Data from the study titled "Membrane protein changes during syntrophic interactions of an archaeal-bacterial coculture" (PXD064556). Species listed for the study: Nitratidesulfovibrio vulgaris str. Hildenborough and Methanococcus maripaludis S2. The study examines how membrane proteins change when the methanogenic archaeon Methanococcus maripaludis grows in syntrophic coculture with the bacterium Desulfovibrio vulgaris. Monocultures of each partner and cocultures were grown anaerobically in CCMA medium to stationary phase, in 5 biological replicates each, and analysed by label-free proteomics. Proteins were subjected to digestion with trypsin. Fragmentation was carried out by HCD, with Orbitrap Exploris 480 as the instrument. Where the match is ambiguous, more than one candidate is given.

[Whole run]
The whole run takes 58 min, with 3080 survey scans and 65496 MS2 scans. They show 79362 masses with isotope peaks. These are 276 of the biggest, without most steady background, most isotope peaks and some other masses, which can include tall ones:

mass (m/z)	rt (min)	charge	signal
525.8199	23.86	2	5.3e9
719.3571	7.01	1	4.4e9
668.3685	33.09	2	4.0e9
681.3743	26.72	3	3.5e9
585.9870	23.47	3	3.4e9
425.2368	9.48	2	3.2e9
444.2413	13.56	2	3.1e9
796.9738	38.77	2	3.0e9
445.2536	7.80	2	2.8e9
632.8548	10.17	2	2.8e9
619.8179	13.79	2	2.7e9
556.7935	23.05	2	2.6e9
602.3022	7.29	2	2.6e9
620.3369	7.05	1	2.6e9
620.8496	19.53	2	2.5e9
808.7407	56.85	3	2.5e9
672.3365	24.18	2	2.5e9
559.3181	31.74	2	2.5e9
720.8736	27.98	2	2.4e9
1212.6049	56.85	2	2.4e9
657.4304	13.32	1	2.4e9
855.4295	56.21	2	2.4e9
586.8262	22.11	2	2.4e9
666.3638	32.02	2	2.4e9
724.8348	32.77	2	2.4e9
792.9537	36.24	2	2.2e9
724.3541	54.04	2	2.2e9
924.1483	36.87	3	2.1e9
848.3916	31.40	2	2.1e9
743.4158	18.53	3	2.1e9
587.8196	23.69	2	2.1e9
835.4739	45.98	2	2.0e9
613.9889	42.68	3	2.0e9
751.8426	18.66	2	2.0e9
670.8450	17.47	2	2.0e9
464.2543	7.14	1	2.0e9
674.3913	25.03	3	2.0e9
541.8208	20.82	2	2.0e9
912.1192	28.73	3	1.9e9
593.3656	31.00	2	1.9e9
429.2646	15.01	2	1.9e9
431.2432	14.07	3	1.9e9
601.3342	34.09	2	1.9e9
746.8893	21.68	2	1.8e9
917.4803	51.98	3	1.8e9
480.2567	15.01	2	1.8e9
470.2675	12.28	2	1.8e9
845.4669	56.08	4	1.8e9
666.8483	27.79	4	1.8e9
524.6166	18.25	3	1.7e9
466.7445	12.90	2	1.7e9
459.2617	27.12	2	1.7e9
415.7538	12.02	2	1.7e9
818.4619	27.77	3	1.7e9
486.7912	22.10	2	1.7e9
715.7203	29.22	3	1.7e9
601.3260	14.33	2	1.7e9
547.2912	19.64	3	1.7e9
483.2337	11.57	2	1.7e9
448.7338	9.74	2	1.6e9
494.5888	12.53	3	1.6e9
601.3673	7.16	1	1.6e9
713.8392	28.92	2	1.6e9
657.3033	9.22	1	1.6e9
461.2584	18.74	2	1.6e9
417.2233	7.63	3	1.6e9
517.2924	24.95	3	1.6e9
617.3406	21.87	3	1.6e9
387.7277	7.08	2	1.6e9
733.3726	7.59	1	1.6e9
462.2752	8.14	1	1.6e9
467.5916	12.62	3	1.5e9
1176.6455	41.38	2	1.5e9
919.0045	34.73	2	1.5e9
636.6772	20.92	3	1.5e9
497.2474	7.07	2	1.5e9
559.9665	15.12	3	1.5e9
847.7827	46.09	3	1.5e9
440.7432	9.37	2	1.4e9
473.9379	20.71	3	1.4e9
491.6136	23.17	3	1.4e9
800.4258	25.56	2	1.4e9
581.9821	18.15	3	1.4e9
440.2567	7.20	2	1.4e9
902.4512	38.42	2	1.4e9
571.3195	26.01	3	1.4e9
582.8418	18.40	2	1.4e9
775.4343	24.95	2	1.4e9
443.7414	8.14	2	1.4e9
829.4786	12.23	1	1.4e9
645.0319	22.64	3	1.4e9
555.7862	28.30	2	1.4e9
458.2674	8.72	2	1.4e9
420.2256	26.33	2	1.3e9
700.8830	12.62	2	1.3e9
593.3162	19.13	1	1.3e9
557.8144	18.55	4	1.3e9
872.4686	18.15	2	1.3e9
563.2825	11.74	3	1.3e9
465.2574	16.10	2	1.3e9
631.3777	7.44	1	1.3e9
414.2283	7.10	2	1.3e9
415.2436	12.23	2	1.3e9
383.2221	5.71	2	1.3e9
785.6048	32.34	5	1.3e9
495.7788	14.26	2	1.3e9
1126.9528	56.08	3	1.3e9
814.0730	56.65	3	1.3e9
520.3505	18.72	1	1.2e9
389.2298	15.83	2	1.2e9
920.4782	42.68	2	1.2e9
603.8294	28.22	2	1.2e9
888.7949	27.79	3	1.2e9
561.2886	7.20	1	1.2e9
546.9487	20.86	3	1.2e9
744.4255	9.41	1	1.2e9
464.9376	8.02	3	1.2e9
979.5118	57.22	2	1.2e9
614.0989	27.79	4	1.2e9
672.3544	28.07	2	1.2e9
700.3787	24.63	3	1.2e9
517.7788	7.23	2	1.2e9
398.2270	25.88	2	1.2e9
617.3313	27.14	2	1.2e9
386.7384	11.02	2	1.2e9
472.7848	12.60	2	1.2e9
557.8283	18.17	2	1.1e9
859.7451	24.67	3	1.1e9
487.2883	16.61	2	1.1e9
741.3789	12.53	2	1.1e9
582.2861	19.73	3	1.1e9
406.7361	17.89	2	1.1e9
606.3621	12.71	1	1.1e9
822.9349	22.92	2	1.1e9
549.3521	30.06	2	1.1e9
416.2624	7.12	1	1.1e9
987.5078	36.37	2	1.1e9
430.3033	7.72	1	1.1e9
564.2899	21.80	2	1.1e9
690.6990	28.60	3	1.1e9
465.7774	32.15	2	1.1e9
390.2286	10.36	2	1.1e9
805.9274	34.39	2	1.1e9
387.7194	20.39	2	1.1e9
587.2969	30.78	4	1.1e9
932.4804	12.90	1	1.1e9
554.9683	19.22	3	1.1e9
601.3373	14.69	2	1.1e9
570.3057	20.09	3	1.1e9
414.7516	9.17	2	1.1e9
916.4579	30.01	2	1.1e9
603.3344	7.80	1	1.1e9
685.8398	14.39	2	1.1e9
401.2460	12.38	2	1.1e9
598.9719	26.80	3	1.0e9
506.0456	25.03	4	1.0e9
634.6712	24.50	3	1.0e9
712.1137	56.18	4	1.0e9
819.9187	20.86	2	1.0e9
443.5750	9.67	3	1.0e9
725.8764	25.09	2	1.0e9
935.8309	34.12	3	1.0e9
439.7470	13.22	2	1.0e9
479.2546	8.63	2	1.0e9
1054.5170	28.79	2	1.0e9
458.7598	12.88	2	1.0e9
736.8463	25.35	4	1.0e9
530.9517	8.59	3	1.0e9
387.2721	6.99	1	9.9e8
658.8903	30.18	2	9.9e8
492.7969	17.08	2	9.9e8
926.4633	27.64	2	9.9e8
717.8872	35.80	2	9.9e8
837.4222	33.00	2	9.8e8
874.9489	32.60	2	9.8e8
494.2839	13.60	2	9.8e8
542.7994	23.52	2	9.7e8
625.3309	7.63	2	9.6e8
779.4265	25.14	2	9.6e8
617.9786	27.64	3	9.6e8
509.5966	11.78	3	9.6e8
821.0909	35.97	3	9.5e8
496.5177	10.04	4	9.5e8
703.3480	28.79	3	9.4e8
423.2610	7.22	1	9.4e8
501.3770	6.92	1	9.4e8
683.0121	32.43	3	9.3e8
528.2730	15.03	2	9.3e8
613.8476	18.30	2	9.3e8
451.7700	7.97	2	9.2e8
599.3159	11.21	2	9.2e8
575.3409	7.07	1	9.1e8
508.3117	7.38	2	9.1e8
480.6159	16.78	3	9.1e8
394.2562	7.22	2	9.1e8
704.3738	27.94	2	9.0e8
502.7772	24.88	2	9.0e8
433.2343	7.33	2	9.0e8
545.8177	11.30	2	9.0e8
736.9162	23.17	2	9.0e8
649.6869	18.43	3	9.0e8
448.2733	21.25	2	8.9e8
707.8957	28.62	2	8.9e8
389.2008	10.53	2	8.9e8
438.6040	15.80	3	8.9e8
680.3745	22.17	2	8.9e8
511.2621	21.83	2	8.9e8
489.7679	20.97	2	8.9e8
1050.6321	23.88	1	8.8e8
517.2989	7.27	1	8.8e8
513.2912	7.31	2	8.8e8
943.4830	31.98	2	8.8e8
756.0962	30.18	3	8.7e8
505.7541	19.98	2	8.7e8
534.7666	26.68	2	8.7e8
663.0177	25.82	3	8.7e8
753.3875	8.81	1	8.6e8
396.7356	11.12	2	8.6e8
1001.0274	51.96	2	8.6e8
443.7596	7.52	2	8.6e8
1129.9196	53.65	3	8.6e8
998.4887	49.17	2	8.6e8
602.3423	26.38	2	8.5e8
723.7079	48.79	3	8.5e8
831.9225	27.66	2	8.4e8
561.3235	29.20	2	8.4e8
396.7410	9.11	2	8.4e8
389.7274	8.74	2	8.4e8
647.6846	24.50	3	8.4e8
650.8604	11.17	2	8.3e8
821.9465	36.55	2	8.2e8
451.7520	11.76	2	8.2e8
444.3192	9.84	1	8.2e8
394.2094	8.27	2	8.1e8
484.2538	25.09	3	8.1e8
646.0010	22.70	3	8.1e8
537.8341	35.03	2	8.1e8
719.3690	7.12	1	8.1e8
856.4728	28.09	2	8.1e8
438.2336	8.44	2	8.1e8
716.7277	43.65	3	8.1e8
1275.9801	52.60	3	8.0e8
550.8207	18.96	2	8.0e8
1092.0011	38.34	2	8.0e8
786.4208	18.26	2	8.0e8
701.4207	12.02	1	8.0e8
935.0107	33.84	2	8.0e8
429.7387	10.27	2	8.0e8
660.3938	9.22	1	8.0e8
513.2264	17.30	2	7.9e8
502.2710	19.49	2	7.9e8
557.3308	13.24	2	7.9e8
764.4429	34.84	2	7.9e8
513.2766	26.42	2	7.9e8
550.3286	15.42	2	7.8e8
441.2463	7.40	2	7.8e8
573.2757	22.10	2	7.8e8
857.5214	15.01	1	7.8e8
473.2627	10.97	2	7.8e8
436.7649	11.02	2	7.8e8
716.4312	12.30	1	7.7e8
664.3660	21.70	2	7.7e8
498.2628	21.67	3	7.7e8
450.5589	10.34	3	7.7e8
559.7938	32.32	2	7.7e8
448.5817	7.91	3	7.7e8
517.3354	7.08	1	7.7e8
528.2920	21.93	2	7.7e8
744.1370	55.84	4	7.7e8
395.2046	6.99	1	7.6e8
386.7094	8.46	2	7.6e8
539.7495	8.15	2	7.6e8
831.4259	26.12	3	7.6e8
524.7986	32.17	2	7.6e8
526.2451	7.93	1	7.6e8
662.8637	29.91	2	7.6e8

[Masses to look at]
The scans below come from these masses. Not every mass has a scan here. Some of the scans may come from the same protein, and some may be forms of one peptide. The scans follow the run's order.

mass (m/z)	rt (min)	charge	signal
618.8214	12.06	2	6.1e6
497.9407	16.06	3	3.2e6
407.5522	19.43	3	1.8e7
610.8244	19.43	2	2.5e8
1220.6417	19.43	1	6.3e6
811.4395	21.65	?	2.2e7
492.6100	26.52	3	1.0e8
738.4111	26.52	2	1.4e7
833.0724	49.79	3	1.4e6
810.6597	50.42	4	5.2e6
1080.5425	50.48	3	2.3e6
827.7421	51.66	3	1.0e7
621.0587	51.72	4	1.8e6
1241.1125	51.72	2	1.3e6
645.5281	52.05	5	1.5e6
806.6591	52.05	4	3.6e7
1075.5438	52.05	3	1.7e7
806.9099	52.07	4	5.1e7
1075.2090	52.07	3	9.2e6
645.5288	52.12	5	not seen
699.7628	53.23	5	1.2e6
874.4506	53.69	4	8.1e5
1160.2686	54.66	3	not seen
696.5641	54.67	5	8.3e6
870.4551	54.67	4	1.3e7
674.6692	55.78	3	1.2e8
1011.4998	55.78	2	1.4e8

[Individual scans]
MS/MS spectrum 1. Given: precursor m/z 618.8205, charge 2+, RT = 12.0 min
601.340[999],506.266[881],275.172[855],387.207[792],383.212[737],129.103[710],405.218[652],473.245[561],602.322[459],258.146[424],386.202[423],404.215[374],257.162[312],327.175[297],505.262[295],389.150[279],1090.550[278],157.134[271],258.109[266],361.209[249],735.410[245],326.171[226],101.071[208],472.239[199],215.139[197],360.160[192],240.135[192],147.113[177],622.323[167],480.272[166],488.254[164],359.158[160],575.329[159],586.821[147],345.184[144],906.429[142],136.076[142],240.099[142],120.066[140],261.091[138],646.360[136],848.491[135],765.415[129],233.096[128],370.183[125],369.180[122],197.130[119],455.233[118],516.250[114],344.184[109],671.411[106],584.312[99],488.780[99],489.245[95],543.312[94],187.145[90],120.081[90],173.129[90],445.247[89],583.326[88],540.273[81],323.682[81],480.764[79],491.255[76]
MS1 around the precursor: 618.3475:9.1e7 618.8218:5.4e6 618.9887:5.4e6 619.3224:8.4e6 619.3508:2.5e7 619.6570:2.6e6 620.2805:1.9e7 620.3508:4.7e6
Ions assigned:
275.172  y3
129.103  y1-H2O
258.146  y3-NH3
257.162  y3-H2O
389.150  b3
258.109  b2
735.410  y7
101.071  immonium Q
147.113  y1
622.323  y6
240.099  b2-H2O
848.491  y8
120.081  immonium F
Candidate: EQMIIEFAGAK 75%; else MEQIIKEM(ox)AK 5%

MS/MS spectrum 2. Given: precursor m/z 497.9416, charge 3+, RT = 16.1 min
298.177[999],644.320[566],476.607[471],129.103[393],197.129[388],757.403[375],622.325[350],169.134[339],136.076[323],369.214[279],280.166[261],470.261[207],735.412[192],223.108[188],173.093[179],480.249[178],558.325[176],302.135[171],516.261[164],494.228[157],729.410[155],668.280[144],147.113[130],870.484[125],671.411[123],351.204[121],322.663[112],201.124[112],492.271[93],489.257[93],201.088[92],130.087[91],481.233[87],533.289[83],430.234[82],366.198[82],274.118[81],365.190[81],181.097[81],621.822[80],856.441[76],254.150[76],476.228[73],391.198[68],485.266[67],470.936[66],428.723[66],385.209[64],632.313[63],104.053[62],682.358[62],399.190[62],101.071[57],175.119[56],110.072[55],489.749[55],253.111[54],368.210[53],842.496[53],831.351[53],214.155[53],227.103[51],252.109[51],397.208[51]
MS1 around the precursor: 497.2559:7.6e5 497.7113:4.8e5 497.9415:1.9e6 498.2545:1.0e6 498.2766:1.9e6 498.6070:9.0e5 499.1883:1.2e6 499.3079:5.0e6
Ions assigned:
644.320  b5
476.607  precursor-CH4SO(3+)
129.103  y1-H2O
757.403  b6
622.325  y5
735.412  y6
558.325  y5-CH4SO
516.261  b4
494.228  y4
729.410  a6
147.113  y1
870.484  b7
671.411  y6-CH4SO
322.663  b5(2+)
201.124  y2-NH3
130.087  y1-NH3
430.234  y4-CH4SO
365.190  y3
104.053  immonium M
101.071  immonium Q
368.210  y6(2+)
842.496  a7
Candidate: VRMEQIIKEM(ox)AK 99%
From: Small ribosomal subunit protein eS1 (rps3ae, Q6LZG0)

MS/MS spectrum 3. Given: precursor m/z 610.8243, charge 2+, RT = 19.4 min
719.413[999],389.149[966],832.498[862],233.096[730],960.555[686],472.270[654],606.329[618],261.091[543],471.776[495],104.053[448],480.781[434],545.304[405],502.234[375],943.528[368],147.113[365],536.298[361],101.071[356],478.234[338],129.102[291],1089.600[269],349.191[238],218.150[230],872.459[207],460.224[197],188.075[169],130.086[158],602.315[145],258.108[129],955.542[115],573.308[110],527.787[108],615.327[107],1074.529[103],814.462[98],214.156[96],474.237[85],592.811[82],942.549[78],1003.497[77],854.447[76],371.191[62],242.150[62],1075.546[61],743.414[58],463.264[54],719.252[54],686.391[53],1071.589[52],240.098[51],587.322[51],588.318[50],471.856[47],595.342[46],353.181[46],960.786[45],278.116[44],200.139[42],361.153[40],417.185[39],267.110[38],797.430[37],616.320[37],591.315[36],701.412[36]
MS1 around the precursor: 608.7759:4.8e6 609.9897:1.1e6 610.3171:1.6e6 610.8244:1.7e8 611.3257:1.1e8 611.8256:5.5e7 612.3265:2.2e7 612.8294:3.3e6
Ions assigned:
719.413  y6
389.149  b3
832.498  y7
233.096  a2
960.555  y8
472.270  y8-NH3(2+)
606.329  y5
261.091  b2
471.776  y8-H2O(2+)
104.053  immonium M
480.781  y8(2+)
545.304  y9(2+)
502.234  b4
943.528  y8-NH3
147.113  y1
536.298  y9-H2O(2+)
101.071  immonium Q
478.234  y4
129.102  y1-H2O
1089.600  y9
349.191  y3
218.150  y2
872.459  b7
460.224  y4-H2O
130.086  y1-NH3
602.315  precursor-NH3(2+)
258.108  int(EQ)
1074.529  b9
214.156  int(QI-CO)
474.237  a4
942.549  y8-H2O
1003.497  b8
854.447  b7-H2O
371.191  int(EQI)
242.150  int(QI)
743.414  b6
1071.589  y9-H2O
240.098  int(EQ-H2O)
588.318  y5-H2O
353.181  int(EQI-H2O)
200.139  y2-H2O
361.153  a3
Candidate: MEQIIKEMAK 99%
From: Small ribosomal subunit protein eS1 (rps3ae, Q6LZG0)

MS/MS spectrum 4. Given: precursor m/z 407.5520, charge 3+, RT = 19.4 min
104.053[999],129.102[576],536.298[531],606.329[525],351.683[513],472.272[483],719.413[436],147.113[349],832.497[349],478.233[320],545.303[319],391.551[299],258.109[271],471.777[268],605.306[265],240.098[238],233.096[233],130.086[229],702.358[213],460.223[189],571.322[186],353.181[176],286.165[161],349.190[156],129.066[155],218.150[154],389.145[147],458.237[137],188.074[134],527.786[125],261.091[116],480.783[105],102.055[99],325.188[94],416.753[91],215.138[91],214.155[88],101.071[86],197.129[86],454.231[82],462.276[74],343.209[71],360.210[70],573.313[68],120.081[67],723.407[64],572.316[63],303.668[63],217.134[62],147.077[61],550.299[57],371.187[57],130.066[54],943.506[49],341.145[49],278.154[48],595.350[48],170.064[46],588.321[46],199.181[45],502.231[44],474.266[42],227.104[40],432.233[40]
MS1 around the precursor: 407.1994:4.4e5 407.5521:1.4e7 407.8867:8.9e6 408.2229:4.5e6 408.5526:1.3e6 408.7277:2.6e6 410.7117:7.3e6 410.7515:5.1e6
Same neutral mass as scan 3, at another charge and at about the same time. Recurring here: scan 3's y2, y3, y4, y5, y6, y7, y8(2+) and y9(2+).
Ions assigned:
104.053  immonium M
129.102  y1-H2O
536.298  y9-H2O(2+)
606.329  y5
472.272  y8-NH3(2+)
719.413  y6
147.113  y1
832.497  y7
478.233  y4
545.303  y9(2+)
258.109  int(EQ)
471.777  y8-H2O(2+)
240.098  int(EQ-H2O)
233.096  a2
130.086  y1-NH3
460.223  y4-H2O
349.190  y3
218.150  y2
389.145  b3
261.091  b2
480.783  y8(2+)
102.055  immonium E
416.753  y7(2+)
101.071  immonium Q
360.210  y6(2+)
303.668  y5(2+)
588.321  y5-H2O
502.231  b4
Candidate: MEQIIKEMAK 99%
From: Small ribosomal subunit protein eS1 (rps3ae, Q6LZG0)
Probable second peptide in the scan: IPFDAPR [z=2] - y3 343.209, y4 458.237, y5 605.306, y6 702.358

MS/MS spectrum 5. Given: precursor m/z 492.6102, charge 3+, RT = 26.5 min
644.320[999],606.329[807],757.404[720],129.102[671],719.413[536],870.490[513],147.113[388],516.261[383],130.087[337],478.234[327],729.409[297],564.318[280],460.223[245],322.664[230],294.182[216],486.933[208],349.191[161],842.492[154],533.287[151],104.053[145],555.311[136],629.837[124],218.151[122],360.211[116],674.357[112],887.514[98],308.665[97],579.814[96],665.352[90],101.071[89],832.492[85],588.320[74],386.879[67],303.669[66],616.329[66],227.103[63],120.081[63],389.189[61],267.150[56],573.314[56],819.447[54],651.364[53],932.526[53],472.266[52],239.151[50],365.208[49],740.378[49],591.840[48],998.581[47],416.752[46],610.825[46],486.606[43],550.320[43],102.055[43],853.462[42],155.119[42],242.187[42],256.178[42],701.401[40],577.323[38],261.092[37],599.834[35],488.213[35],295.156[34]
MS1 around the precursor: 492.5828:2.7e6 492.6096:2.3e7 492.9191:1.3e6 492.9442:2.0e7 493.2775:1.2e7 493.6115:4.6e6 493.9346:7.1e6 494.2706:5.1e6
Compared with scan 2, this peptide measures about 15.99 Da lighter. The peaks in common include that scan's b4, b5, b5(2+), b6, b7 and y1. Shifted by that mass, divided by the ion's charge: scan 2's y3 to 349.191, y4 to 478.234, y5 to 606.329, y6 to 719.413, y6(2+) to 360.211.
Ions assigned:
644.320  b5
606.329  y5
757.404  b6
129.102  y1-H2O
719.413  y6
870.490  b7
147.113  y1
516.261  b4
130.087  y1-NH3
478.234  y4
729.409  a6
564.318  b9(2+)
460.223  y4-H2O
322.664  b5(2+)
486.933  precursor-NH3(3+)
349.191  y3
842.492  a7
104.053  immonium M
555.311  b9-H2O(2+)
629.837  b10(2+)
218.151  y2
360.211  y6(2+)
665.352  b11(2+)
101.071  immonium Q
832.492  y7
588.320  y5-H2O
303.669  y5(2+)
616.329  a5
389.189  int(KEM)
472.266  y8-NH3(2+)
239.151  b2-NH3
740.378  b6-NH3
998.581  b8
416.752  y7(2+)
610.825  y10(2+)
486.606  precursor-H2O(3+)
102.055  immonium E
853.462  b7-NH3
242.187  int(IK)
256.178  b2
701.401  y6-H2O
261.092  int(ME)
295.156  y5-NH3(2+)
Candidate: VRMEQIIKEMAK 99%
From: Small ribosomal subunit protein eS1 (rps3ae, Q6LZG0)

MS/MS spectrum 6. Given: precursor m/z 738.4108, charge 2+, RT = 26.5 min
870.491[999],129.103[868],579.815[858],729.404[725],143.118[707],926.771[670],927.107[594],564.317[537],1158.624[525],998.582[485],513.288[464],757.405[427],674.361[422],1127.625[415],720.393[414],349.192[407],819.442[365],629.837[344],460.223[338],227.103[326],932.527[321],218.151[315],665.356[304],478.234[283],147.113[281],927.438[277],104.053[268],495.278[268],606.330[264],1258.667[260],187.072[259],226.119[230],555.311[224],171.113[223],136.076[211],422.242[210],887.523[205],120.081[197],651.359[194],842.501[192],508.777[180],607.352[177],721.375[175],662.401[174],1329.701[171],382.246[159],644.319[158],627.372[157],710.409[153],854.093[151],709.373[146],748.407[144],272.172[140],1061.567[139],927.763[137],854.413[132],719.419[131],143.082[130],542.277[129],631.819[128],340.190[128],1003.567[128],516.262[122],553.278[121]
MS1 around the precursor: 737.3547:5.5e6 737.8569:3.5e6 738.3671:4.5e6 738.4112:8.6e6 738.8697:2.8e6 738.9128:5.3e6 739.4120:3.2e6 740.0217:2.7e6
The same neutral mass as scan 5, in a different charge state and at about the same time. Shared peaks include scan 5's b10(2+), b11(2+), y1, y2, y3, y4, y5 and y6.
Ions assigned:
870.491  b7
129.103  y1-H2O
729.404  precursor-H2O(2+)
564.317  b9(2+)
998.582  b8
757.405  b6
1127.625  b9
349.192  y3
629.837  b10(2+)
460.223  y4-H2O
218.151  y2
665.356  b11(2+)
478.234  y4
147.113  y1
104.053  immonium M
606.330  y5
1258.667  b10
555.311  b9-H2O(2+)
1329.701  b11
644.319  b5
719.419  y6
516.262  b4
Candidate: VRMEQIIKEMAK 99%
From: Small ribosomal subunit protein eS1 (rps3ae, Q6LZG0)

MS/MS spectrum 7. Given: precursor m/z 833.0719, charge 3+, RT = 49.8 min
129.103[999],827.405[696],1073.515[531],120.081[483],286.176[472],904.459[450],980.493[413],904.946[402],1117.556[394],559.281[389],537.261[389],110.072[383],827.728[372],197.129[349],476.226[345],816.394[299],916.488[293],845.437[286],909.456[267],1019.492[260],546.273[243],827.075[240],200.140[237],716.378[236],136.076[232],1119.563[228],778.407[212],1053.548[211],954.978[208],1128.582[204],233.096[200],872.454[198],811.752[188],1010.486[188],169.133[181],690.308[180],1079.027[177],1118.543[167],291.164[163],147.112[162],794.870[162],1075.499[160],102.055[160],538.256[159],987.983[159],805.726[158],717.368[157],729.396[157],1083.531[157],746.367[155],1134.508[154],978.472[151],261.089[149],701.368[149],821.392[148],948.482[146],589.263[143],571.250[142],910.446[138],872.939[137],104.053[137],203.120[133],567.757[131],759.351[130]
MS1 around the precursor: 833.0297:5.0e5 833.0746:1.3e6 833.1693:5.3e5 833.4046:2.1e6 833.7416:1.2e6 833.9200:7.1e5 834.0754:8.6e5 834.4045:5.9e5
Ions assigned:
129.103  y1-H2O
827.405  precursor-NH3(3+)
120.081  immonium F
904.459  y17(2+)
980.493  y10
1117.556  y11
559.281  y11(2+)
110.072  immonium H
916.488  y10-CH4SO
909.456  y9
1019.492  y19(2+)
827.075  precursor-H2O(3+)
200.140  int(AK)
778.407  y8
1053.548  y11-CH4SO
954.978  y18(2+)
233.096  a2
1010.486  y19-H2O(2+)
690.308  b6
291.164  y3
147.112  y1
794.870  b14(2+)
102.055  a1
1083.531  y20(2+)
746.367  y21(3+)
1134.508  b10
261.089  b2
589.263  b5
571.250  b5-H2O
104.053  immonium M
567.757  b10(2+)
759.351  b13(2+)
Candidate: EMAKETPFAEFVHAMLM(ox)GGLGSK 98%
From: Small ribosomal subunit protein eS1 (rps3ae, Q6LZG0)

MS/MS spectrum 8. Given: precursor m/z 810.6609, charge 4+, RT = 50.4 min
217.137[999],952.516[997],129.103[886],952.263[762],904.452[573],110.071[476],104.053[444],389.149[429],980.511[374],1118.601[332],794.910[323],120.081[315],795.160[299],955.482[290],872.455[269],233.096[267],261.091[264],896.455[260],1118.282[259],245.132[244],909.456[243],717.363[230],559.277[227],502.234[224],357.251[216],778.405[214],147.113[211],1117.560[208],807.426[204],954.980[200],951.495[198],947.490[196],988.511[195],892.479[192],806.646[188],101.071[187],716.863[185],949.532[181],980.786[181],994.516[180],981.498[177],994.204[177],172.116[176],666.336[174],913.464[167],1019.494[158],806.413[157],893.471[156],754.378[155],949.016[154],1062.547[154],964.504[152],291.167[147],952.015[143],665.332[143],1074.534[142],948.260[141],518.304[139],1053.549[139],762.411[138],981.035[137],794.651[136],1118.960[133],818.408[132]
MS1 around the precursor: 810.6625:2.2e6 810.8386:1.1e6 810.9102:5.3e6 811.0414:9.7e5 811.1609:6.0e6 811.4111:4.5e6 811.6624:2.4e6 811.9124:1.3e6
Compared with scan 7, this peptide measures about 742.42 Da heavier. Shared peaks include scan 7's y1, y3, y9, y11, y11(2+), y17(2+), y18(2+) and y19(2+).
Ions assigned:
129.103  y1-H2O
904.452  y17(2+)
110.071  immonium H
104.053  immonium M
389.149  b3
120.081  immonium F
955.482  y18(2+) M+1
872.455  b7
233.096  a2
261.091  b2
909.456  y9
717.363  b12(2+) M+1
559.277  y11(2+)
502.234  b4
147.113  y1
1117.560  y11
954.980  y18(2+)
101.071  immonium Q
716.863  b12(2+)
666.336  b11(2+)
913.464  y25(3+)
1019.494  y19(2+)
291.167  y3
665.332  y7
1074.534  b9
1053.549  y11-CH4SO
Candidate: MEQIIKEMAKETPFAEFVHAMLM(ox)GGLGSK 95%; else MEQIIKEMAKETPFAEFVHAM(ox)LMGGLGSK 5%
From: Small ribosomal subunit protein eS1 (rps3ae, Q6LZG0)

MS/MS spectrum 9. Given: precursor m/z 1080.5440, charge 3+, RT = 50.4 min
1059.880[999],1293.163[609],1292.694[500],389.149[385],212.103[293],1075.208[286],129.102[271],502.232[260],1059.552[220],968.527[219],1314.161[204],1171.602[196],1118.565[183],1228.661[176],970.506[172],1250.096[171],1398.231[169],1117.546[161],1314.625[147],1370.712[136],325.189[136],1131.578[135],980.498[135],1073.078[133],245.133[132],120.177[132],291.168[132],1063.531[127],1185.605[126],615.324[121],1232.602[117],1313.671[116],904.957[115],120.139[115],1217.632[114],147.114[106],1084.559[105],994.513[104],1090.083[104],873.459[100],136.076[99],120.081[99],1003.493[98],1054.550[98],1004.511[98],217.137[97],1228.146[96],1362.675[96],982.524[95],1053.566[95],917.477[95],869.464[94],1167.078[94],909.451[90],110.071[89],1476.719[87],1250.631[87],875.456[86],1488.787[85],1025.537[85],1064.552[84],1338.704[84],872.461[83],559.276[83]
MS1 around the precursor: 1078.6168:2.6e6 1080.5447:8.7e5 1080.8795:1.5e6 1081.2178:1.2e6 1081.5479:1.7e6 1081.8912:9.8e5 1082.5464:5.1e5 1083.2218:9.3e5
The same neutral mass as scan 8, at another charge and at about the same time. Recurring here: scan 8's b3, b4, b7, y1, y3, y9, y11 and y11(2+).
Ions assigned:
389.149  b3
129.102  y1-H2O
502.232  b4
1117.546  y11
1314.625  b11-NH3
980.498  y10
291.168  y3
1185.605  b10-NH3
615.324  b5
1313.671  b11-H2O
147.114  y1
120.081  immonium F
1003.493  b8
909.451  y9
110.071  immonium H
872.461  b7
559.276  y11(2+)
Candidate: MEQIIKEMAKETPFAEFVHAMLM(ox)GGLGSK 60%; else MEQIIKEMAKETPFAEFVHAM(ox)LMGGLGSK 30%
From: Small ribosomal subunit protein eS1 (rps3ae, Q6LZG0)

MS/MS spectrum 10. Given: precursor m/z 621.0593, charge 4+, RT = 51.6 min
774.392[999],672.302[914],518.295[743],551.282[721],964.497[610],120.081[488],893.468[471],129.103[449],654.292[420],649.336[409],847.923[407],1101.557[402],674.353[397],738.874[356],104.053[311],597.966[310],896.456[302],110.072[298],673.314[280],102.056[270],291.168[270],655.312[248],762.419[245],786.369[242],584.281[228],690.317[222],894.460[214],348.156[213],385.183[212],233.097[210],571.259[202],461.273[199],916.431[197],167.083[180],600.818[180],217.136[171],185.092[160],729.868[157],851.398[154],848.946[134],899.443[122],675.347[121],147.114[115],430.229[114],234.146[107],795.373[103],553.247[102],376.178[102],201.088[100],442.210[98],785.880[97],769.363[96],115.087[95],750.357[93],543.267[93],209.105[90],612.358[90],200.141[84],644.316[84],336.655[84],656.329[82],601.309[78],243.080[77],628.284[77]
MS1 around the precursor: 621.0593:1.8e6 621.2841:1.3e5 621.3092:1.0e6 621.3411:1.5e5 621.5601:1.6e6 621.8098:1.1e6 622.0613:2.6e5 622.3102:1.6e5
Relative to scan 7, this peptide measures about 15.99 Da lighter. Recurring here: that scan's b6, y1 and y3. Moved by the same mass, divided by the ion's charge: that scan's y8 to 762.419, y9 to 893.468, y10 to 964.497, y11 to 1101.557, y11(2+) to 551.282.
Ions assigned:
774.392  y15(2+)
672.302  b6-H2O
518.295  y6
551.282  y11(2+)
964.497  y10
120.081  immonium F
893.468  y9
129.103  y1-H2O
649.336  y7
847.923  y16(2+)
1101.557  y11
674.353  y13(2+)
738.874  y14(2+)
104.053  immonium M
597.966  y17(3+)
896.456  y17(2+)
110.072  immonium H
102.056  a1
291.168  y3
655.312  b17(3+)
762.419  y8
786.369  b14-NH3(2+)
690.317  b6
348.156  int(FAE)
385.183  b7-H2O(2+)
233.097  a2
571.259  b5-H2O
461.273  y5
916.431  b8-H2O
600.818  y12(2+)
729.868  y14-H2O(2+)
851.398  b15-H2O(2+)
147.114  y1
430.229  int(AKET)
234.146  y2
201.088  int(AE)
442.210  b4-H2O
785.880  b14-H2O(2+)
769.363  b7-H2O
750.357  b13-H2O(2+)
209.105  int(HA)
200.141  int(AK)
336.655  b6-H2O(2+)
243.080  b2-H2O
Candidate: EMAKETPFAEFVHAMLMGGLGSK 99%
From: Small ribosomal subunit protein eS1 (rps3ae, Q6LZG0)

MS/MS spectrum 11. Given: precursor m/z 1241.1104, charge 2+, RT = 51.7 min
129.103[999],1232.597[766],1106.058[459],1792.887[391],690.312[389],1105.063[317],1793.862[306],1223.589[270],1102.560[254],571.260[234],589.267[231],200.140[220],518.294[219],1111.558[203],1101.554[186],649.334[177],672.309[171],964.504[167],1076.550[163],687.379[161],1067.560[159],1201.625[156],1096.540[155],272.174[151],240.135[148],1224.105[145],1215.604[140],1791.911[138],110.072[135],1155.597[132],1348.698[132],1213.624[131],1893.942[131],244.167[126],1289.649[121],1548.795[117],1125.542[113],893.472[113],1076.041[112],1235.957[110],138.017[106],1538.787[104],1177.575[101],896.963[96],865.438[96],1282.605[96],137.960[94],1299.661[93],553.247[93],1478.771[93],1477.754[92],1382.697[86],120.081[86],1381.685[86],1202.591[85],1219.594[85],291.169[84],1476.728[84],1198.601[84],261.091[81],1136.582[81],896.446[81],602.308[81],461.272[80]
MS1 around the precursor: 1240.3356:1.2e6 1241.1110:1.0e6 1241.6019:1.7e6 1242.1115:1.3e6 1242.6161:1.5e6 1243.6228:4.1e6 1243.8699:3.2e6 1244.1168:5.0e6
The same neutral mass as scan 10, at another charge and at about the same time. Recurring here: that scan's y3, y5, y6, y7, y9, y10, y11 and y17(2+).
Ions assigned:
129.103  y1-H2O
1232.597  precursor-NH3(2+)
690.312  b6
1102.560  y21-NH3(2+)
571.260  b5-H2O
589.267  b5
518.294  y6
1101.554  y11
649.334  y7
672.309  b6-H2O
964.504  y10
1791.911  y17
110.072  immonium H
893.472  y9
120.081  immonium F
291.169  y3
1476.728  y14
261.091  b2
896.446  y17(2+)
461.272  y5
Candidate: EMAKETPFAEFVHAMLMGGLGSK 99%
From: Small ribosomal subunit protein eS1 (rps3ae, Q6LZG0)

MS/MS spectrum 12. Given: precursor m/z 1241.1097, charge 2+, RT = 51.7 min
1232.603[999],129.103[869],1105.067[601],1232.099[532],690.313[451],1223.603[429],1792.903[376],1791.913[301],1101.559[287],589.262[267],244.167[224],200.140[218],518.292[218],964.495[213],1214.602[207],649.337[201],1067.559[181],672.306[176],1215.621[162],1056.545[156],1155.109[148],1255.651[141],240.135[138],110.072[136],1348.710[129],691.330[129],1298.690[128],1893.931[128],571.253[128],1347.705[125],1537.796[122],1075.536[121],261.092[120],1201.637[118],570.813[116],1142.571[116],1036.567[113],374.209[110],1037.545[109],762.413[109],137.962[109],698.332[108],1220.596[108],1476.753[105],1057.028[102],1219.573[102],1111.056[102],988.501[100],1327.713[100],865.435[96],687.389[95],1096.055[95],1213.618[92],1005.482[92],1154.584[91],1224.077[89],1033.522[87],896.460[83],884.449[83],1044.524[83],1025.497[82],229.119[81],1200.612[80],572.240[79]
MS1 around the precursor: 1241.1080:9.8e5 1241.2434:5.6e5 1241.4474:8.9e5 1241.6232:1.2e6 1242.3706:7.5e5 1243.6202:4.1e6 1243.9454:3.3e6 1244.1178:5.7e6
Same precursor as scan 11 and at about the same time. Recurring here: scan 11's b6, y6, y7, y10, y11, y14, y17 and y17(2+).
Ions assigned:
1232.603  precursor-NH3(2+)
129.103  y1-H2O
1232.099  precursor-H2O(2+)
690.313  b6
1792.903  y17 M+1
1791.913  y17
1101.559  y11
589.262  b5
200.140  int(AK)
518.292  y6
964.495  y10
649.337  y7
672.306  b6-H2O
110.072  immonium H
1348.710  y13 M+1
571.253  b5-H2O
1347.705  y13
1075.536  y20(2+)
261.092  b2
762.413  y8
1476.753  y14
1111.056  y21(2+)
1005.482  b9
896.460  y17(2+)
1200.612  y12
572.240  b5-NH3
Candidate: EMAKETPFAEFVHAMLMGGLGSK 99%
From: Small ribosomal subunit protein eS1 (rps3ae, Q6LZG0)

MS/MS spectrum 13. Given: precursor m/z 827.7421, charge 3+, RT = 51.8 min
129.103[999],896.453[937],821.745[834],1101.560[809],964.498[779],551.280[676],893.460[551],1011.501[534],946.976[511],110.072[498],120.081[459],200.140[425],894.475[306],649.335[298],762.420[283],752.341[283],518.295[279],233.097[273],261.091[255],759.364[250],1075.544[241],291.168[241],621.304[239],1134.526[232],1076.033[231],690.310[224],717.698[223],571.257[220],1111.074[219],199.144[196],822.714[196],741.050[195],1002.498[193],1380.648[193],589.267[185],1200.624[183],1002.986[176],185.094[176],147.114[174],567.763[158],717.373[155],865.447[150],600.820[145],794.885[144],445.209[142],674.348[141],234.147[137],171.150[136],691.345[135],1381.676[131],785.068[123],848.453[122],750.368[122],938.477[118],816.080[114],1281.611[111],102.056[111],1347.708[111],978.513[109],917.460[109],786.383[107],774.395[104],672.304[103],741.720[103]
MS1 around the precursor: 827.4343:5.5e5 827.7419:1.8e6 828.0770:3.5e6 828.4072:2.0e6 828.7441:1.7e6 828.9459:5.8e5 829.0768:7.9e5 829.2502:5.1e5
The same neutral mass as scan 12, in a different charge state and at about the same time. The peaks in common include scan 12's y8, y10, y11, y12, y13, y17(2+), y20(2+) and y21(2+).
Ions assigned:
129.103  y1-H2O
896.453  y17(2+)
821.745  precursor-H2O(3+)
1101.560  y11
964.498  y10
551.280  y11(2+)
893.460  y9
1011.501  y19(2+)
946.976  y18(2+)
110.072  immonium H
120.081  immonium F
200.140  int(AK)
649.335  y7
762.420  y8
518.295  y6
233.097  a2
261.091  b2
759.364  b13(2+)
1075.544  y20(2+)
291.168  y3
1134.526  b10
690.310  b6
571.257  b5-H2O
1111.074  y21(2+)
741.050  y21(3+)
1002.498  y19-H2O(2+)
1380.648  b12
589.267  b5
1200.624  y12
1002.986  y19-NH3(2+)
147.114  y1
567.763  b10(2+)
600.820  y12(2+)
794.885  b14(2+)
445.209  int(PFAE)
674.348  y13(2+)
234.147  y2
691.345  int(PFAEFV)
750.368  b13-H2O(2+)
938.477  y18-NH3(2+)
102.056  a1
1347.708  y13
774.395  y15(2+)
672.304  b6-H2O
Candidate: EMAKETPFAEFVHAMLMGGLGSK 99%
From: Small ribosomal subunit protein eS1 (rps3ae, Q6LZG0)

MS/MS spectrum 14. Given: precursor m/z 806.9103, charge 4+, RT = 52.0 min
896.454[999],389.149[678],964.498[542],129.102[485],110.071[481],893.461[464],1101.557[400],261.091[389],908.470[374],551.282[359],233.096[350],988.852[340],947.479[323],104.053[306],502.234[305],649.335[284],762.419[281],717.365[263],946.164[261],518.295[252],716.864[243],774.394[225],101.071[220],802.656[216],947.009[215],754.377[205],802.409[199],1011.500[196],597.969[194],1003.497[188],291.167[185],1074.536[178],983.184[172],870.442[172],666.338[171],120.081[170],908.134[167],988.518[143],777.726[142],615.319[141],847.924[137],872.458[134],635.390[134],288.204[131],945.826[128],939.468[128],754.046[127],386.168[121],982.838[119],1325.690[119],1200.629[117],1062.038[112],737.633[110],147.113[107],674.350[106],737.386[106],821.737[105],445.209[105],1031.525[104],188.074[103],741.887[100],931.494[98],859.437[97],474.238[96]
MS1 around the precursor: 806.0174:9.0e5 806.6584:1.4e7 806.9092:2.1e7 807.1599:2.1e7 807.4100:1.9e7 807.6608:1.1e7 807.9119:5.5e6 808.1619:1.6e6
Ions assigned:
896.454  y17(2+)
389.149  b3
964.498  y10
129.102  y1-H2O
110.071  immonium H
893.461  y9
1101.557  y11
261.091  b2
908.470  y25(3+) M+1
551.282  y11(2+)
233.096  a2
988.852  y27(3+) M+1
947.479  y10-NH3
104.053  immonium M
502.234  b4
649.335  y7
762.419  y8
717.365  y20(3+)
946.164  y26(3+) M+1
518.295  y6
716.864  b12(2+)
774.394  y15(2+)
101.071  immonium Q
802.656  precursor-NH3(4+) M+1
754.377  b19(3+) M+1
802.409  precursor-NH3(4+)
1011.500  y19(2+)
597.969  y17(3+)
1003.497  b8
291.167  y3
1074.536  b9
870.442  y24(3+)
666.338  b11(2+)
120.081  immonium F
908.134  y25(3+)
988.518  y27(3+)
777.726  b20(3+)
615.319  b5
847.924  y16(2+)
872.458  b7
945.826  y26(3+)
754.046  b19(3+)
1200.629  y12
1062.038  b18(2+)
147.113  y1
674.350  y13(2+)
445.209  int(PFAE)
1031.525  y28(3+)
474.238  y10-NH3(2+)
Candidate: MEQIIKEMAKETPFAEFVHAMLMGGLGSK at M+1 99%
From: Small ribosomal subunit protein eS1 (rps3ae, Q6LZG0)

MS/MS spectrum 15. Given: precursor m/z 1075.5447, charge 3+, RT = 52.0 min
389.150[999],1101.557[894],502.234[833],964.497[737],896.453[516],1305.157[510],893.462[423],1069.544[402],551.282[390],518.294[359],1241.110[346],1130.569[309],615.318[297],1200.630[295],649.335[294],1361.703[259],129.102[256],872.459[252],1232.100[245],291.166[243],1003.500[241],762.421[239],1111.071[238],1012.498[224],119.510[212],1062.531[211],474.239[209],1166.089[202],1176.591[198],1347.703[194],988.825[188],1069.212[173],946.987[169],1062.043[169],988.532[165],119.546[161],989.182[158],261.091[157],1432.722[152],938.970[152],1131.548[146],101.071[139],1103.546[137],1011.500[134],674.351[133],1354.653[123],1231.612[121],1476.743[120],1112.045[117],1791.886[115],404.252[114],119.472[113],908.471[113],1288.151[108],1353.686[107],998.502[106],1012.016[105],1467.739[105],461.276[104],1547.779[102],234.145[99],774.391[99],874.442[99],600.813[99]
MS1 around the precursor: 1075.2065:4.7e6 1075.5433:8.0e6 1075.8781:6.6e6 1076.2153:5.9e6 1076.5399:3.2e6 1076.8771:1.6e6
Ions assigned:
389.150  b3
1101.557  y11
502.234  b4
964.497  y10
896.453  y17(2+)
1305.157  y24(2+)
893.462  y9
1069.544  precursor-NH3(3+)
551.282  y11(2+)
518.294  y6
1241.110  y23(2+)
1130.569  b19(2+)
615.318  b5
1200.630  y12
649.335  y7
1361.703  y25(2+)
129.102  y1-H2O
872.459  b7
1232.100  y23-H2O(2+)
291.166  y3
1003.500  b8
762.421  y8
1111.071  y21(2+)
1012.498  b17(2+)
474.239  y10-NH3(2+)
1166.089  b20(2+)
1176.591  y22(2+)
1347.703  y13
1069.212  precursor-H2O(3+)
946.987  y18(2+)
1062.043  b18(2+)
261.091  b2
1432.722  b12
938.970  b16(2+)
101.071  immonium Q
1011.500  y19(2+)
674.351  y13(2+)
1231.612  b21(2+)
1476.743  y14
1791.886  y17
404.252  y4
1288.151  b22(2+)
1353.686  b23(2+)
461.276  y5
1547.779  y15
234.145  y2
774.391  y15(2+)
874.442  b15(2+)
600.813  y12(2+)
Candidate: MEQIIKEMAKETPFAEFVHAMLMGGLGSK at M+1 99%
From: Small ribosomal subunit protein eS1 (rps3ae, Q6LZG0)

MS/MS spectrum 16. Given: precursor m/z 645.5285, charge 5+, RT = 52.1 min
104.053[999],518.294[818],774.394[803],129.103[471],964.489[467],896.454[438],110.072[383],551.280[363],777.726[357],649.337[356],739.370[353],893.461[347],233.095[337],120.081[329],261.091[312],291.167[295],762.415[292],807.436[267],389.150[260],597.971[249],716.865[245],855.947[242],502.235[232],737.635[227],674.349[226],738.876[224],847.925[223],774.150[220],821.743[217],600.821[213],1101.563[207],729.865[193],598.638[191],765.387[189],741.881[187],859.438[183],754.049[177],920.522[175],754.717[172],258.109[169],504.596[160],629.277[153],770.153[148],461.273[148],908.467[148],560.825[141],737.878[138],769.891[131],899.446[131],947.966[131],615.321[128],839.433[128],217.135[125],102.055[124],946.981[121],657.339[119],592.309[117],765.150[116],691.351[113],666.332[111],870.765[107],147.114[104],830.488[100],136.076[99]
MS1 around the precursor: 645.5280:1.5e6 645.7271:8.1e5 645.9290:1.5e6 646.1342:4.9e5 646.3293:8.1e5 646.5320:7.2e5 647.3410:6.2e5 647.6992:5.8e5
Compared with scan 8, this peptide measures about 16.01 Da lighter. Shared peaks include that scan's b2, b3, b4, b11(2+), b12(2+), y1 and y3. Shifted by that mass, divided by the ion's charge: that scan's y7 to 649.337, y9 to 893.461, y11 to 1101.563, y11(2+) to 551.280, y17(2+) to 896.454.
Ions assigned:
104.053  immonium M
518.294  y6
774.394  y15(2+)
129.103  y1-H2O
964.489  y10
896.454  y17(2+)
110.072  immonium H
551.280  y11(2+)
777.726  b20(3+)
649.337  y7
893.461  y9
233.095  a2
120.081  immonium F
261.091  b2
291.167  y3
762.415  y8
389.150  b3
597.971  y17(3+)
716.865  b12(2+)
502.235  b4
674.349  y13(2+)
738.876  y14(2+)
847.925  y16(2+)
600.821  y12(2+)
1101.563  y11
729.865  y14-H2O(2+)
765.387  b13(2+)
754.049  b19(3+)
258.109  int(EQ)
461.273  y5
615.321  b5
102.055  immonium E
946.981  y18(2+)
657.339  b11-H2O(2+)
592.309  y12-NH3(2+)
691.351  int(PFAEFV)
666.332  b11(2+)
147.114  y1
Candidate: MEQIIKEMAKETPFAEFVHAMLMGGLGSK 99%
From: Small ribosomal subunit protein eS1 (rps3ae, Q6LZG0)

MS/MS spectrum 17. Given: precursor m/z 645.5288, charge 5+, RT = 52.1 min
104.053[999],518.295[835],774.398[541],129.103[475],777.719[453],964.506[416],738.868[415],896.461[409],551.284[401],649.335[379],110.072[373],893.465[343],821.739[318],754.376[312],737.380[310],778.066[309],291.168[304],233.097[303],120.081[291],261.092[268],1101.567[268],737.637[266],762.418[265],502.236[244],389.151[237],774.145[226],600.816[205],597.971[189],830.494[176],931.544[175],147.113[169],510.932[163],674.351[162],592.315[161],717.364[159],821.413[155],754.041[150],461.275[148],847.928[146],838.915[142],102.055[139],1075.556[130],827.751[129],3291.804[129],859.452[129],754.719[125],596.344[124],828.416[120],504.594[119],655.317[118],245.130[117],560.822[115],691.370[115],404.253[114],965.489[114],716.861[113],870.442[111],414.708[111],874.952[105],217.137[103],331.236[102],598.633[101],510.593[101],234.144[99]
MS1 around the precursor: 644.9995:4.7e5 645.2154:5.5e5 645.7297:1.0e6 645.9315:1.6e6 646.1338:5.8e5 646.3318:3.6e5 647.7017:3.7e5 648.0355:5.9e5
Same precursor as scan 16 and at about the same time. Recurring here: scan 16's y11(2+), y12(2+), y13(2+), y14(2+), y15(2+), y16(2+), y17(2+) and y17(3+).
Ions assigned:
104.053  immonium M
518.295  y6
774.398  y15(2+)
129.103  y1-H2O
777.719  b20(3+)
964.506  y10
738.868  y14(2+)
896.461  y17(2+)
551.284  y11(2+)
649.335  y7
110.072  immonium H
893.465  y9
754.376  b19(3+) M+1
291.168  y3
233.097  a2
120.081  immonium F
261.092  b2
1101.567  y11
762.418  y8
502.236  b4
389.151  b3
600.816  y12(2+)
597.971  y17(3+)
147.113  y1
510.932  b13(3+) M+1
674.351  y13(2+)
717.364  y20(3+)
821.413  b21(3+)
754.041  b19(3+)
461.275  y5
847.928  y16(2+)
838.915  b14(2+)
102.055  immonium E
1075.556  y20(2+)
827.751  y23(3+)
245.130  int(PF)
404.253  y4
716.861  b12(2+)
870.442  y24(3+)
217.137  int(PF-CO)
510.593  b13(3+)
234.144  y2
Candidate: MEQIIKEMAKETPFAEFVHAMLMGGLGSK 99%
From: Small ribosomal subunit protein eS1 (rps3ae, Q6LZG0)

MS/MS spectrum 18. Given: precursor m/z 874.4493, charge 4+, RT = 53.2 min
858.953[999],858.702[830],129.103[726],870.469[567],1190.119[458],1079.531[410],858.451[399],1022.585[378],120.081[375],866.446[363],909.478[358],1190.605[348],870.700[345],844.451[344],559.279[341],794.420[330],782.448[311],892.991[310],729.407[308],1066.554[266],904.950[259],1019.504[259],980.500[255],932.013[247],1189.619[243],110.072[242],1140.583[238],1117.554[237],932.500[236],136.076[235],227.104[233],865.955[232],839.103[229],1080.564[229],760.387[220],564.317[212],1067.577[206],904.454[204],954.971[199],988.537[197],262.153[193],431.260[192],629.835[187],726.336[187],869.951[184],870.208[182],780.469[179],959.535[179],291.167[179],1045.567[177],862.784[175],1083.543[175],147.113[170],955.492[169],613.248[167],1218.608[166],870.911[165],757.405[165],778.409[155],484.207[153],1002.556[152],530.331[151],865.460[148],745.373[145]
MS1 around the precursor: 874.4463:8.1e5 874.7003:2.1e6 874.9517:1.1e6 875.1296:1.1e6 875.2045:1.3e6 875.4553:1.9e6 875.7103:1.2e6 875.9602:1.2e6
Against scan 8, the neutral mass is about 255.15 Da heavier. The peaks in common include that scan's y1, y3, y11, y11(2+), y17(2+), y18(2+) and y19(2+). Shifted by that mass, divided by the ion's charge: that scan's b4 to 757.405 (b6 here), b12(2+) to 844.451 (b14(2+) here).
Ions assigned:
858.953  precursor-CH4SO(4+) M+2
858.702  precursor-CH4SO(4+) M+1
129.103  y1-H2O
1190.119  b20(2+) M+1
858.451  precursor-CH4SO(4+)
120.081  b2-NH3(2+)
844.451  b14(2+)
559.279  y11(2+)
892.991  b15(2+)
729.407  b12(2+)
1066.554  b18(2+)
904.950  y17(2+) M+1
1019.504  y19(2+)
980.500  y10
1189.619  b20(2+)
110.072  immonium H
1117.554  y11
839.103  b21(3+)
760.387  b19(3+)
564.317  b9(2+)
904.454  y17(2+)
954.971  y18(2+)
629.835  b10(2+)
869.951  precursor-H2O(4+)
870.208  precursor-NH3(4+)
291.167  y3
862.784  b22(3+)
1083.543  y20(2+)
147.113  y1
757.405  b6
778.409  y8
Candidate: VRMEQIIKEMAKETPFAEFVHAMLM(ox)GGLGSK 90%; else VRMEQIIKEMAKETPFAEFVHAM(ox)LMGGLGSK 5%
From: Small ribosomal subunit protein eS1 (rps3ae, Q6LZG0)

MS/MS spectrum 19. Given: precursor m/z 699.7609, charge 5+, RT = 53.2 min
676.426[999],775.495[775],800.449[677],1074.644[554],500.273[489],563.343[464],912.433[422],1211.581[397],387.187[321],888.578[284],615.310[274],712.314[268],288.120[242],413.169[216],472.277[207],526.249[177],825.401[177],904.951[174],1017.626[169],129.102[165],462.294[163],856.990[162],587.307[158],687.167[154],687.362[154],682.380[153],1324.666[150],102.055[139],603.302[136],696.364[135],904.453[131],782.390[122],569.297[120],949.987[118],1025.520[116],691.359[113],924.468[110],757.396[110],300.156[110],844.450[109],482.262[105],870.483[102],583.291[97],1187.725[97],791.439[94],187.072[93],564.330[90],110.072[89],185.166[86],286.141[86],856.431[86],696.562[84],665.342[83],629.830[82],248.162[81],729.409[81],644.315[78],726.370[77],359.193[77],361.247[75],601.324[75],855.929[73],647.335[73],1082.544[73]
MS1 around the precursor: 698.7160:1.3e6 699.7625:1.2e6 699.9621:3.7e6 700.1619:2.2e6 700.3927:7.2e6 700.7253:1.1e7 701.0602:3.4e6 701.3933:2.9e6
Same neutral mass as scan 18, at another charge and at about the same time. The peaks in common include scan 18's b6, b10(2+), b12(2+), b14(2+) and y17(2+).
Ions assigned:
500.273  y6-H2O
904.951  y17(2+) M+1
129.102  y1-H2O
102.055  immonium E
603.302  y17(3+)
696.364  precursor-NH3(5+)
904.453  y17(2+)
782.390  y15(2+)
757.396  b6
844.450  b14(2+)
870.483  b7
110.072  immonium H
856.431  y16(2+) M+1
696.562  precursor-NH3(5+) M+1
665.342  b11(2+)
629.830  b10(2+)
729.409  b12(2+)
644.315  b5
855.929  y16(2+)
Candidate: VRMEQIIKEMAKETPFAEFVHAMLM(ox)GGLGSK 70%; else VRMEQIIKEMAKETPFAEFVHAM(ox)LMGGLGSK 20%
From: Small ribosomal subunit protein eS1 (rps3ae, Q6LZG0)
Probable second peptide in the scan: TGEVLPEGEIGELVITTLTK [z=3] - y2 248.162, b3 288.120, y3 361.247, b4 387.187, y4 462.294, y5 563.343, y6 676.426, b7 726.370, y7 775.495, y8 888.578, b9 912.433, y9 1017.626, b10 1025.520, y10 1074.644, b11 1082.544, y11 1187.725, b12 1211.581, b13 1324.666

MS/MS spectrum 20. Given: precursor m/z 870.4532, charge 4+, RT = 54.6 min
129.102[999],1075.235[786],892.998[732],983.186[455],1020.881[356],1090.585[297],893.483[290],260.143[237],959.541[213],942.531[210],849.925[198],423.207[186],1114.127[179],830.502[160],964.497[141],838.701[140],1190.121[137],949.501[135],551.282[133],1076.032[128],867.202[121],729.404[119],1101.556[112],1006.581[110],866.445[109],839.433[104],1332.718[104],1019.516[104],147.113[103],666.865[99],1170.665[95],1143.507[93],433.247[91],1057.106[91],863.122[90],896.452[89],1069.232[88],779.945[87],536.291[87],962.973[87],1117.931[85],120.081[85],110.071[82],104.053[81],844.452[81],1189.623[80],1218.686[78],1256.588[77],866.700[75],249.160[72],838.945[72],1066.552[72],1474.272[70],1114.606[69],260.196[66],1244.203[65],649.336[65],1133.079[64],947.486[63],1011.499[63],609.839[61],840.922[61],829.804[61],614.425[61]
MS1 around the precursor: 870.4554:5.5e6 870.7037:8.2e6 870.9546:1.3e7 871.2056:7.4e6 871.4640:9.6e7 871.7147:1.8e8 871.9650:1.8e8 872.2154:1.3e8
Against scan 18, this peptide measures about 15.98 Da lighter. Shared peaks include scan 18's b12(2+), b14(2+), b18(2+), b20(2+) and y1. Shifted by that mass, divided by the ion's charge: scan 18's y10 to 964.497, y11 to 1101.556, y11(2+) to 551.282, y17(2+) to 896.452, y19(2+) to 1011.499.
Ions assigned:
129.102  y1-H2O
964.497  y10
1190.121  b20(2+) M+1
551.282  y11(2+)
729.404  b12(2+)
1101.556  y11
147.113  y1
896.452  y17(2+)
120.081  b2-NH3(2+)
110.071  immonium H
104.053  immonium M
844.452  b14(2+)
1189.623  b20(2+)
1066.552  b18(2+)
649.336  y7
1011.499  y19(2+)
Candidate: VRMEQIIKEMAKETPFAEFVHAMLMGGLGSK 60%
From: Small ribosomal subunit protein eS1 (rps3ae, Q6LZG0), if the peptide is right

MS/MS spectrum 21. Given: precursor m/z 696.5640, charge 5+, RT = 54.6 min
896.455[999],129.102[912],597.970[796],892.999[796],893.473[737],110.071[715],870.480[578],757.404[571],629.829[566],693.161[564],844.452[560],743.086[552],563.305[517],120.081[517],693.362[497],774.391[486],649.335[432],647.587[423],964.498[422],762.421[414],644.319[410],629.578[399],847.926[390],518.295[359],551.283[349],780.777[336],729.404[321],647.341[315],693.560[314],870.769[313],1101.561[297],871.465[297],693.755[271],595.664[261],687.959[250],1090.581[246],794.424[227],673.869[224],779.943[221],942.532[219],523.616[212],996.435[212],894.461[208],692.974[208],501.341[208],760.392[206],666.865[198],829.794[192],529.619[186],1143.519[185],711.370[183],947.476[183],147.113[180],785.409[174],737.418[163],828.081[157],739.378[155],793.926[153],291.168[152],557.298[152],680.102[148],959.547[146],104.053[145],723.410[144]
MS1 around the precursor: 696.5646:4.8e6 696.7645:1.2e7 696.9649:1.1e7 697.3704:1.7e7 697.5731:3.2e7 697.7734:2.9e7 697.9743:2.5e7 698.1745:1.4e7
Against scan 18, this peptide measures about 15.98 Da lighter. The peaks in common include that scan's b6, b12(2+), b14(2+), b19(3+), y1 and y3. Shifted by that mass, divided by the ion's charge: that scan's y8 to 762.421, y10 to 964.498, y11 to 1101.561, y11(2+) to 551.283, y17(2+) to 896.455.
Ions assigned:
896.455  y17(2+)
129.102  y1-H2O
597.970  y17(3+)
110.071  immonium H
757.404  b6
693.161  precursor-NH3(5+)
844.452  b14(2+)
563.305  b14(3+)
120.081  b2-NH3(2+)
693.362  precursor-NH3(5+) M+1
774.391  y15(2+)
649.335  y7
964.498  y10
762.421  y8
644.319  b5
847.926  y16(2+)
518.295  y6
551.283  y11(2+)
729.404  b12(2+)
693.560  precursor-NH3(5+) M+2
1101.561  y11
693.755  precursor-NH3(5+) M+3
794.424  b13(2+) M+1
760.392  b19(3+)
529.619  b13(3+)
711.370  b18(3+)
947.476  y10-NH3
147.113  y1
785.409  b13-NH3(2+)
793.926  b13(2+)
291.168  y3
104.053  immonium M
Candidate: VRMEQIIKEMAKETPFAEFVHAMLMGGLGSK 99%
From: Small ribosomal subunit protein eS1 (rps3ae, Q6LZG0)
Probable second peptide in the scan: MKYLTDDEFINTKVPEIINKMESELGALIK [z=5] - y5 501.341, y9 959.547, b8 996.435, y10 1090.581

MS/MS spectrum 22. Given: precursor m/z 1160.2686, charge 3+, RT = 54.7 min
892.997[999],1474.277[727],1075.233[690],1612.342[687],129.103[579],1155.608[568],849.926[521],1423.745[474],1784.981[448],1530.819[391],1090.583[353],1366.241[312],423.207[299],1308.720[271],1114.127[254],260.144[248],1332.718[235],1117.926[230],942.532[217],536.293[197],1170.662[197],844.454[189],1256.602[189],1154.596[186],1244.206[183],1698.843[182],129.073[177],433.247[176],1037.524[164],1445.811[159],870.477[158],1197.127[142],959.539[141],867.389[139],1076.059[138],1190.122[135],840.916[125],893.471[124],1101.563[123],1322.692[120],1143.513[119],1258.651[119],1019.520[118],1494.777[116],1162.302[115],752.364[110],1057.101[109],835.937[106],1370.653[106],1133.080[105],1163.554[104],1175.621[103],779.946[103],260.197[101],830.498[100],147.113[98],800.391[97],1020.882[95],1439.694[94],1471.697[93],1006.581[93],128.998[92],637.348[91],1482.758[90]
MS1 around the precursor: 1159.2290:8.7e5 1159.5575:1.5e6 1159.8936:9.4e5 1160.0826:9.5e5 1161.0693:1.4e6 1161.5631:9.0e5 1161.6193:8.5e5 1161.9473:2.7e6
Same neutral mass as scan 21, in a different charge state and at about the same time. Recurring here: scan 21's b14(2+), y1 and y11.
Ions assigned:
1612.342  y29(2+)
129.103  y1-H2O
1784.981  b15
844.454  b14(2+)
1154.596  precursor-NH3(3+)
870.477  b7
893.471  y9
1101.563  y11
1258.651  b10
835.937  b14-NH3(2+)
147.113  y1
Candidate: VRMEQIIKEMAKETPFAEFVHAMLMGGLGSK 60%
From: Small ribosomal subunit protein eS1 (rps3ae, Q6LZG0), if the peptide is right

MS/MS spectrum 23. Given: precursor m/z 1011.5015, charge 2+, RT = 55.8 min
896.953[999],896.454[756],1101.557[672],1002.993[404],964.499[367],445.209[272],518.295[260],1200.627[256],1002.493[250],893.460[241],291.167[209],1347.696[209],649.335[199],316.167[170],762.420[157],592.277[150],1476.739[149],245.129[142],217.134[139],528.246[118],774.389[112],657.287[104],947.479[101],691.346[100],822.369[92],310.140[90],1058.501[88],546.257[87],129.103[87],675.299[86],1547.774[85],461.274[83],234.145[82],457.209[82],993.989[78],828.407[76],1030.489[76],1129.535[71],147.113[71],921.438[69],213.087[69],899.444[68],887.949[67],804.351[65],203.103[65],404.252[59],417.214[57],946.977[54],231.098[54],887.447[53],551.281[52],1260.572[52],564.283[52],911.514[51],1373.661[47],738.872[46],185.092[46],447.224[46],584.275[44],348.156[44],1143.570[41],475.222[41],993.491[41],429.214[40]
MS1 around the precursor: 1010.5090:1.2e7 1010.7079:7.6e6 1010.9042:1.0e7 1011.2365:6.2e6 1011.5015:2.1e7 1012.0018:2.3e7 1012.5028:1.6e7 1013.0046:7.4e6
Compared with scan 13, this peptide measures about 459.22 Da lighter. The peaks in common include scan 13's y10, y11, y11(2+), y12, y13, y15(2+), y17(2+) and y18(2+). Moved by the same mass: scan 13's b6 to 231.098 (b2 here), b10 to 675.299 (b6 here), b12 to 921.438 (b8 here).
Ions assigned:
896.953  y17(2+) M+1
896.454  y17(2+)
1101.557  y11
1002.993  precursor-NH3(2+)
964.499  y10
445.209  int(PFAE)
518.295  y6
1200.627  y12
1002.493  precursor-H2O(2+)
893.460  y9
291.167  y3
1347.696  y13
649.335  y7
316.167  int(PFA)
762.420  y8
592.277  int(PFAEF)
1476.739  y14
245.129  int(PF)
217.134  int(PF-CO)
528.246  b5-H2O
774.389  y15(2+)
657.287  b6-H2O
947.479  y10-NH3
691.346  int(PFAEFV)
822.369  b7
310.140  b3-H2O
1058.501  b9
546.257  b5
129.103  y1-H2O
675.299  b6
1547.774  y15
461.274  y5
234.145  y2
457.209  b4-H2O
1129.535  b10
147.113  y1
921.438  b8
213.087  b2-H2O
887.949  y17-H2O(2+) M+1
804.351  b7-H2O
203.103  a2
404.252  y4
417.214  int(TPFA)
946.977  y18(2+)
231.098  b2
887.447  y17-H2O(2+)
551.281  y11(2+)
1260.572  b11
1373.661  b12
738.872  y14(2+)
447.224  a4
348.156  int(FAE)
475.222  b4
Candidate: ETPFAEFVHAMLMGGLGSK 99%
From: Small ribosomal subunit protein eS1 (rps3ae, Q6LZG0)

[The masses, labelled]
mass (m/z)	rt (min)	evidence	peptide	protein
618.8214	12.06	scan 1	EQMIIEFAGAK (uncertain)	-
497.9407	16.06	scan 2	VRMEQIIKEM(ox)AK	rps3ae
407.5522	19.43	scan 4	MEQIIKEMAK	rps3ae
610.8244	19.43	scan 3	MEQIIKEMAK	rps3ae
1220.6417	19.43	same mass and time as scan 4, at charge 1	MEQIIKEMAK	rps3ae
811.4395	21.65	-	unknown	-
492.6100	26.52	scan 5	VRMEQIIKEMAK	rps3ae
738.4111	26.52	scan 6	VRMEQIIKEMAK	rps3ae
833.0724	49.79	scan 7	EMAKETPFAEFVHAMLM(ox)GGLGSK	rps3ae
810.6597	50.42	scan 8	MEQIIKEMAKETPFAEFVHAMLM(ox)GGLGSK (site uncertain)	rps3ae
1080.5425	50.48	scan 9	MEQIIKEMAKETPFAEFVHAMLM(ox)GGLGSK (site uncertain)	rps3ae
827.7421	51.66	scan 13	EMAKETPFAEFVHAMLMGGLGSK	rps3ae
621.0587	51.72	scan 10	EMAKETPFAEFVHAMLMGGLGSK	rps3ae
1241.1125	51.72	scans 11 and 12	EMAKETPFAEFVHAMLMGGLGSK	rps3ae
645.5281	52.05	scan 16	MEQIIKEMAKETPFAEFVHAMLMGGLGSK	rps3ae
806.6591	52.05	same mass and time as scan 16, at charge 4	MEQIIKEMAKETPFAEFVHAMLMGGLGSK	rps3ae
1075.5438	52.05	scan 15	MEQIIKEMAKETPFAEFVHAMLMGGLGSK at M+1	rps3ae
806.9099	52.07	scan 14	MEQIIKEMAKETPFAEFVHAMLMGGLGSK at M+1	rps3ae
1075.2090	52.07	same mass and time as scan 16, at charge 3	MEQIIKEMAKETPFAEFVHAMLMGGLGSK	rps3ae
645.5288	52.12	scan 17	MEQIIKEMAKETPFAEFVHAMLMGGLGSK	rps3ae
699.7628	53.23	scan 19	VRMEQIIKEMAKETPFAEFVHAMLM(ox)GGLGSK (site uncertain)	rps3ae
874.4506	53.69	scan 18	VRMEQIIKEMAKETPFAEFVHAMLM(ox)GGLGSK (site uncertain)	rps3ae
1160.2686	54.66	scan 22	VRMEQIIKEMAKETPFAEFVHAMLMGGLGSK (uncertain)	rps3ae, if the peptide is right
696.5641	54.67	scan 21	VRMEQIIKEMAKETPFAEFVHAMLMGGLGSK	rps3ae
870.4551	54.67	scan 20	VRMEQIIKEMAKETPFAEFVHAMLMGGLGSK (uncertain)	rps3ae, if the peptide is right
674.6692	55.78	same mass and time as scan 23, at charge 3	ETPFAEFVHAMLMGGLGSK	rps3ae
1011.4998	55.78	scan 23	ETPFAEFVHAMLMGGLGSK	rps3ae

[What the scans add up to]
- Scans 2, 3, 4, 5, 6, 7, 8, 9, 10, 11, 12, 13, 14, 15, 16, 17, 18, 19, 21 and 23: 6 peptides of Small ribosomal subunit protein eS1 (rps3ae, Q6LZG0). These scans cover residues 145-175 of its 225 residues. Scans 20 and 22 may belong here too.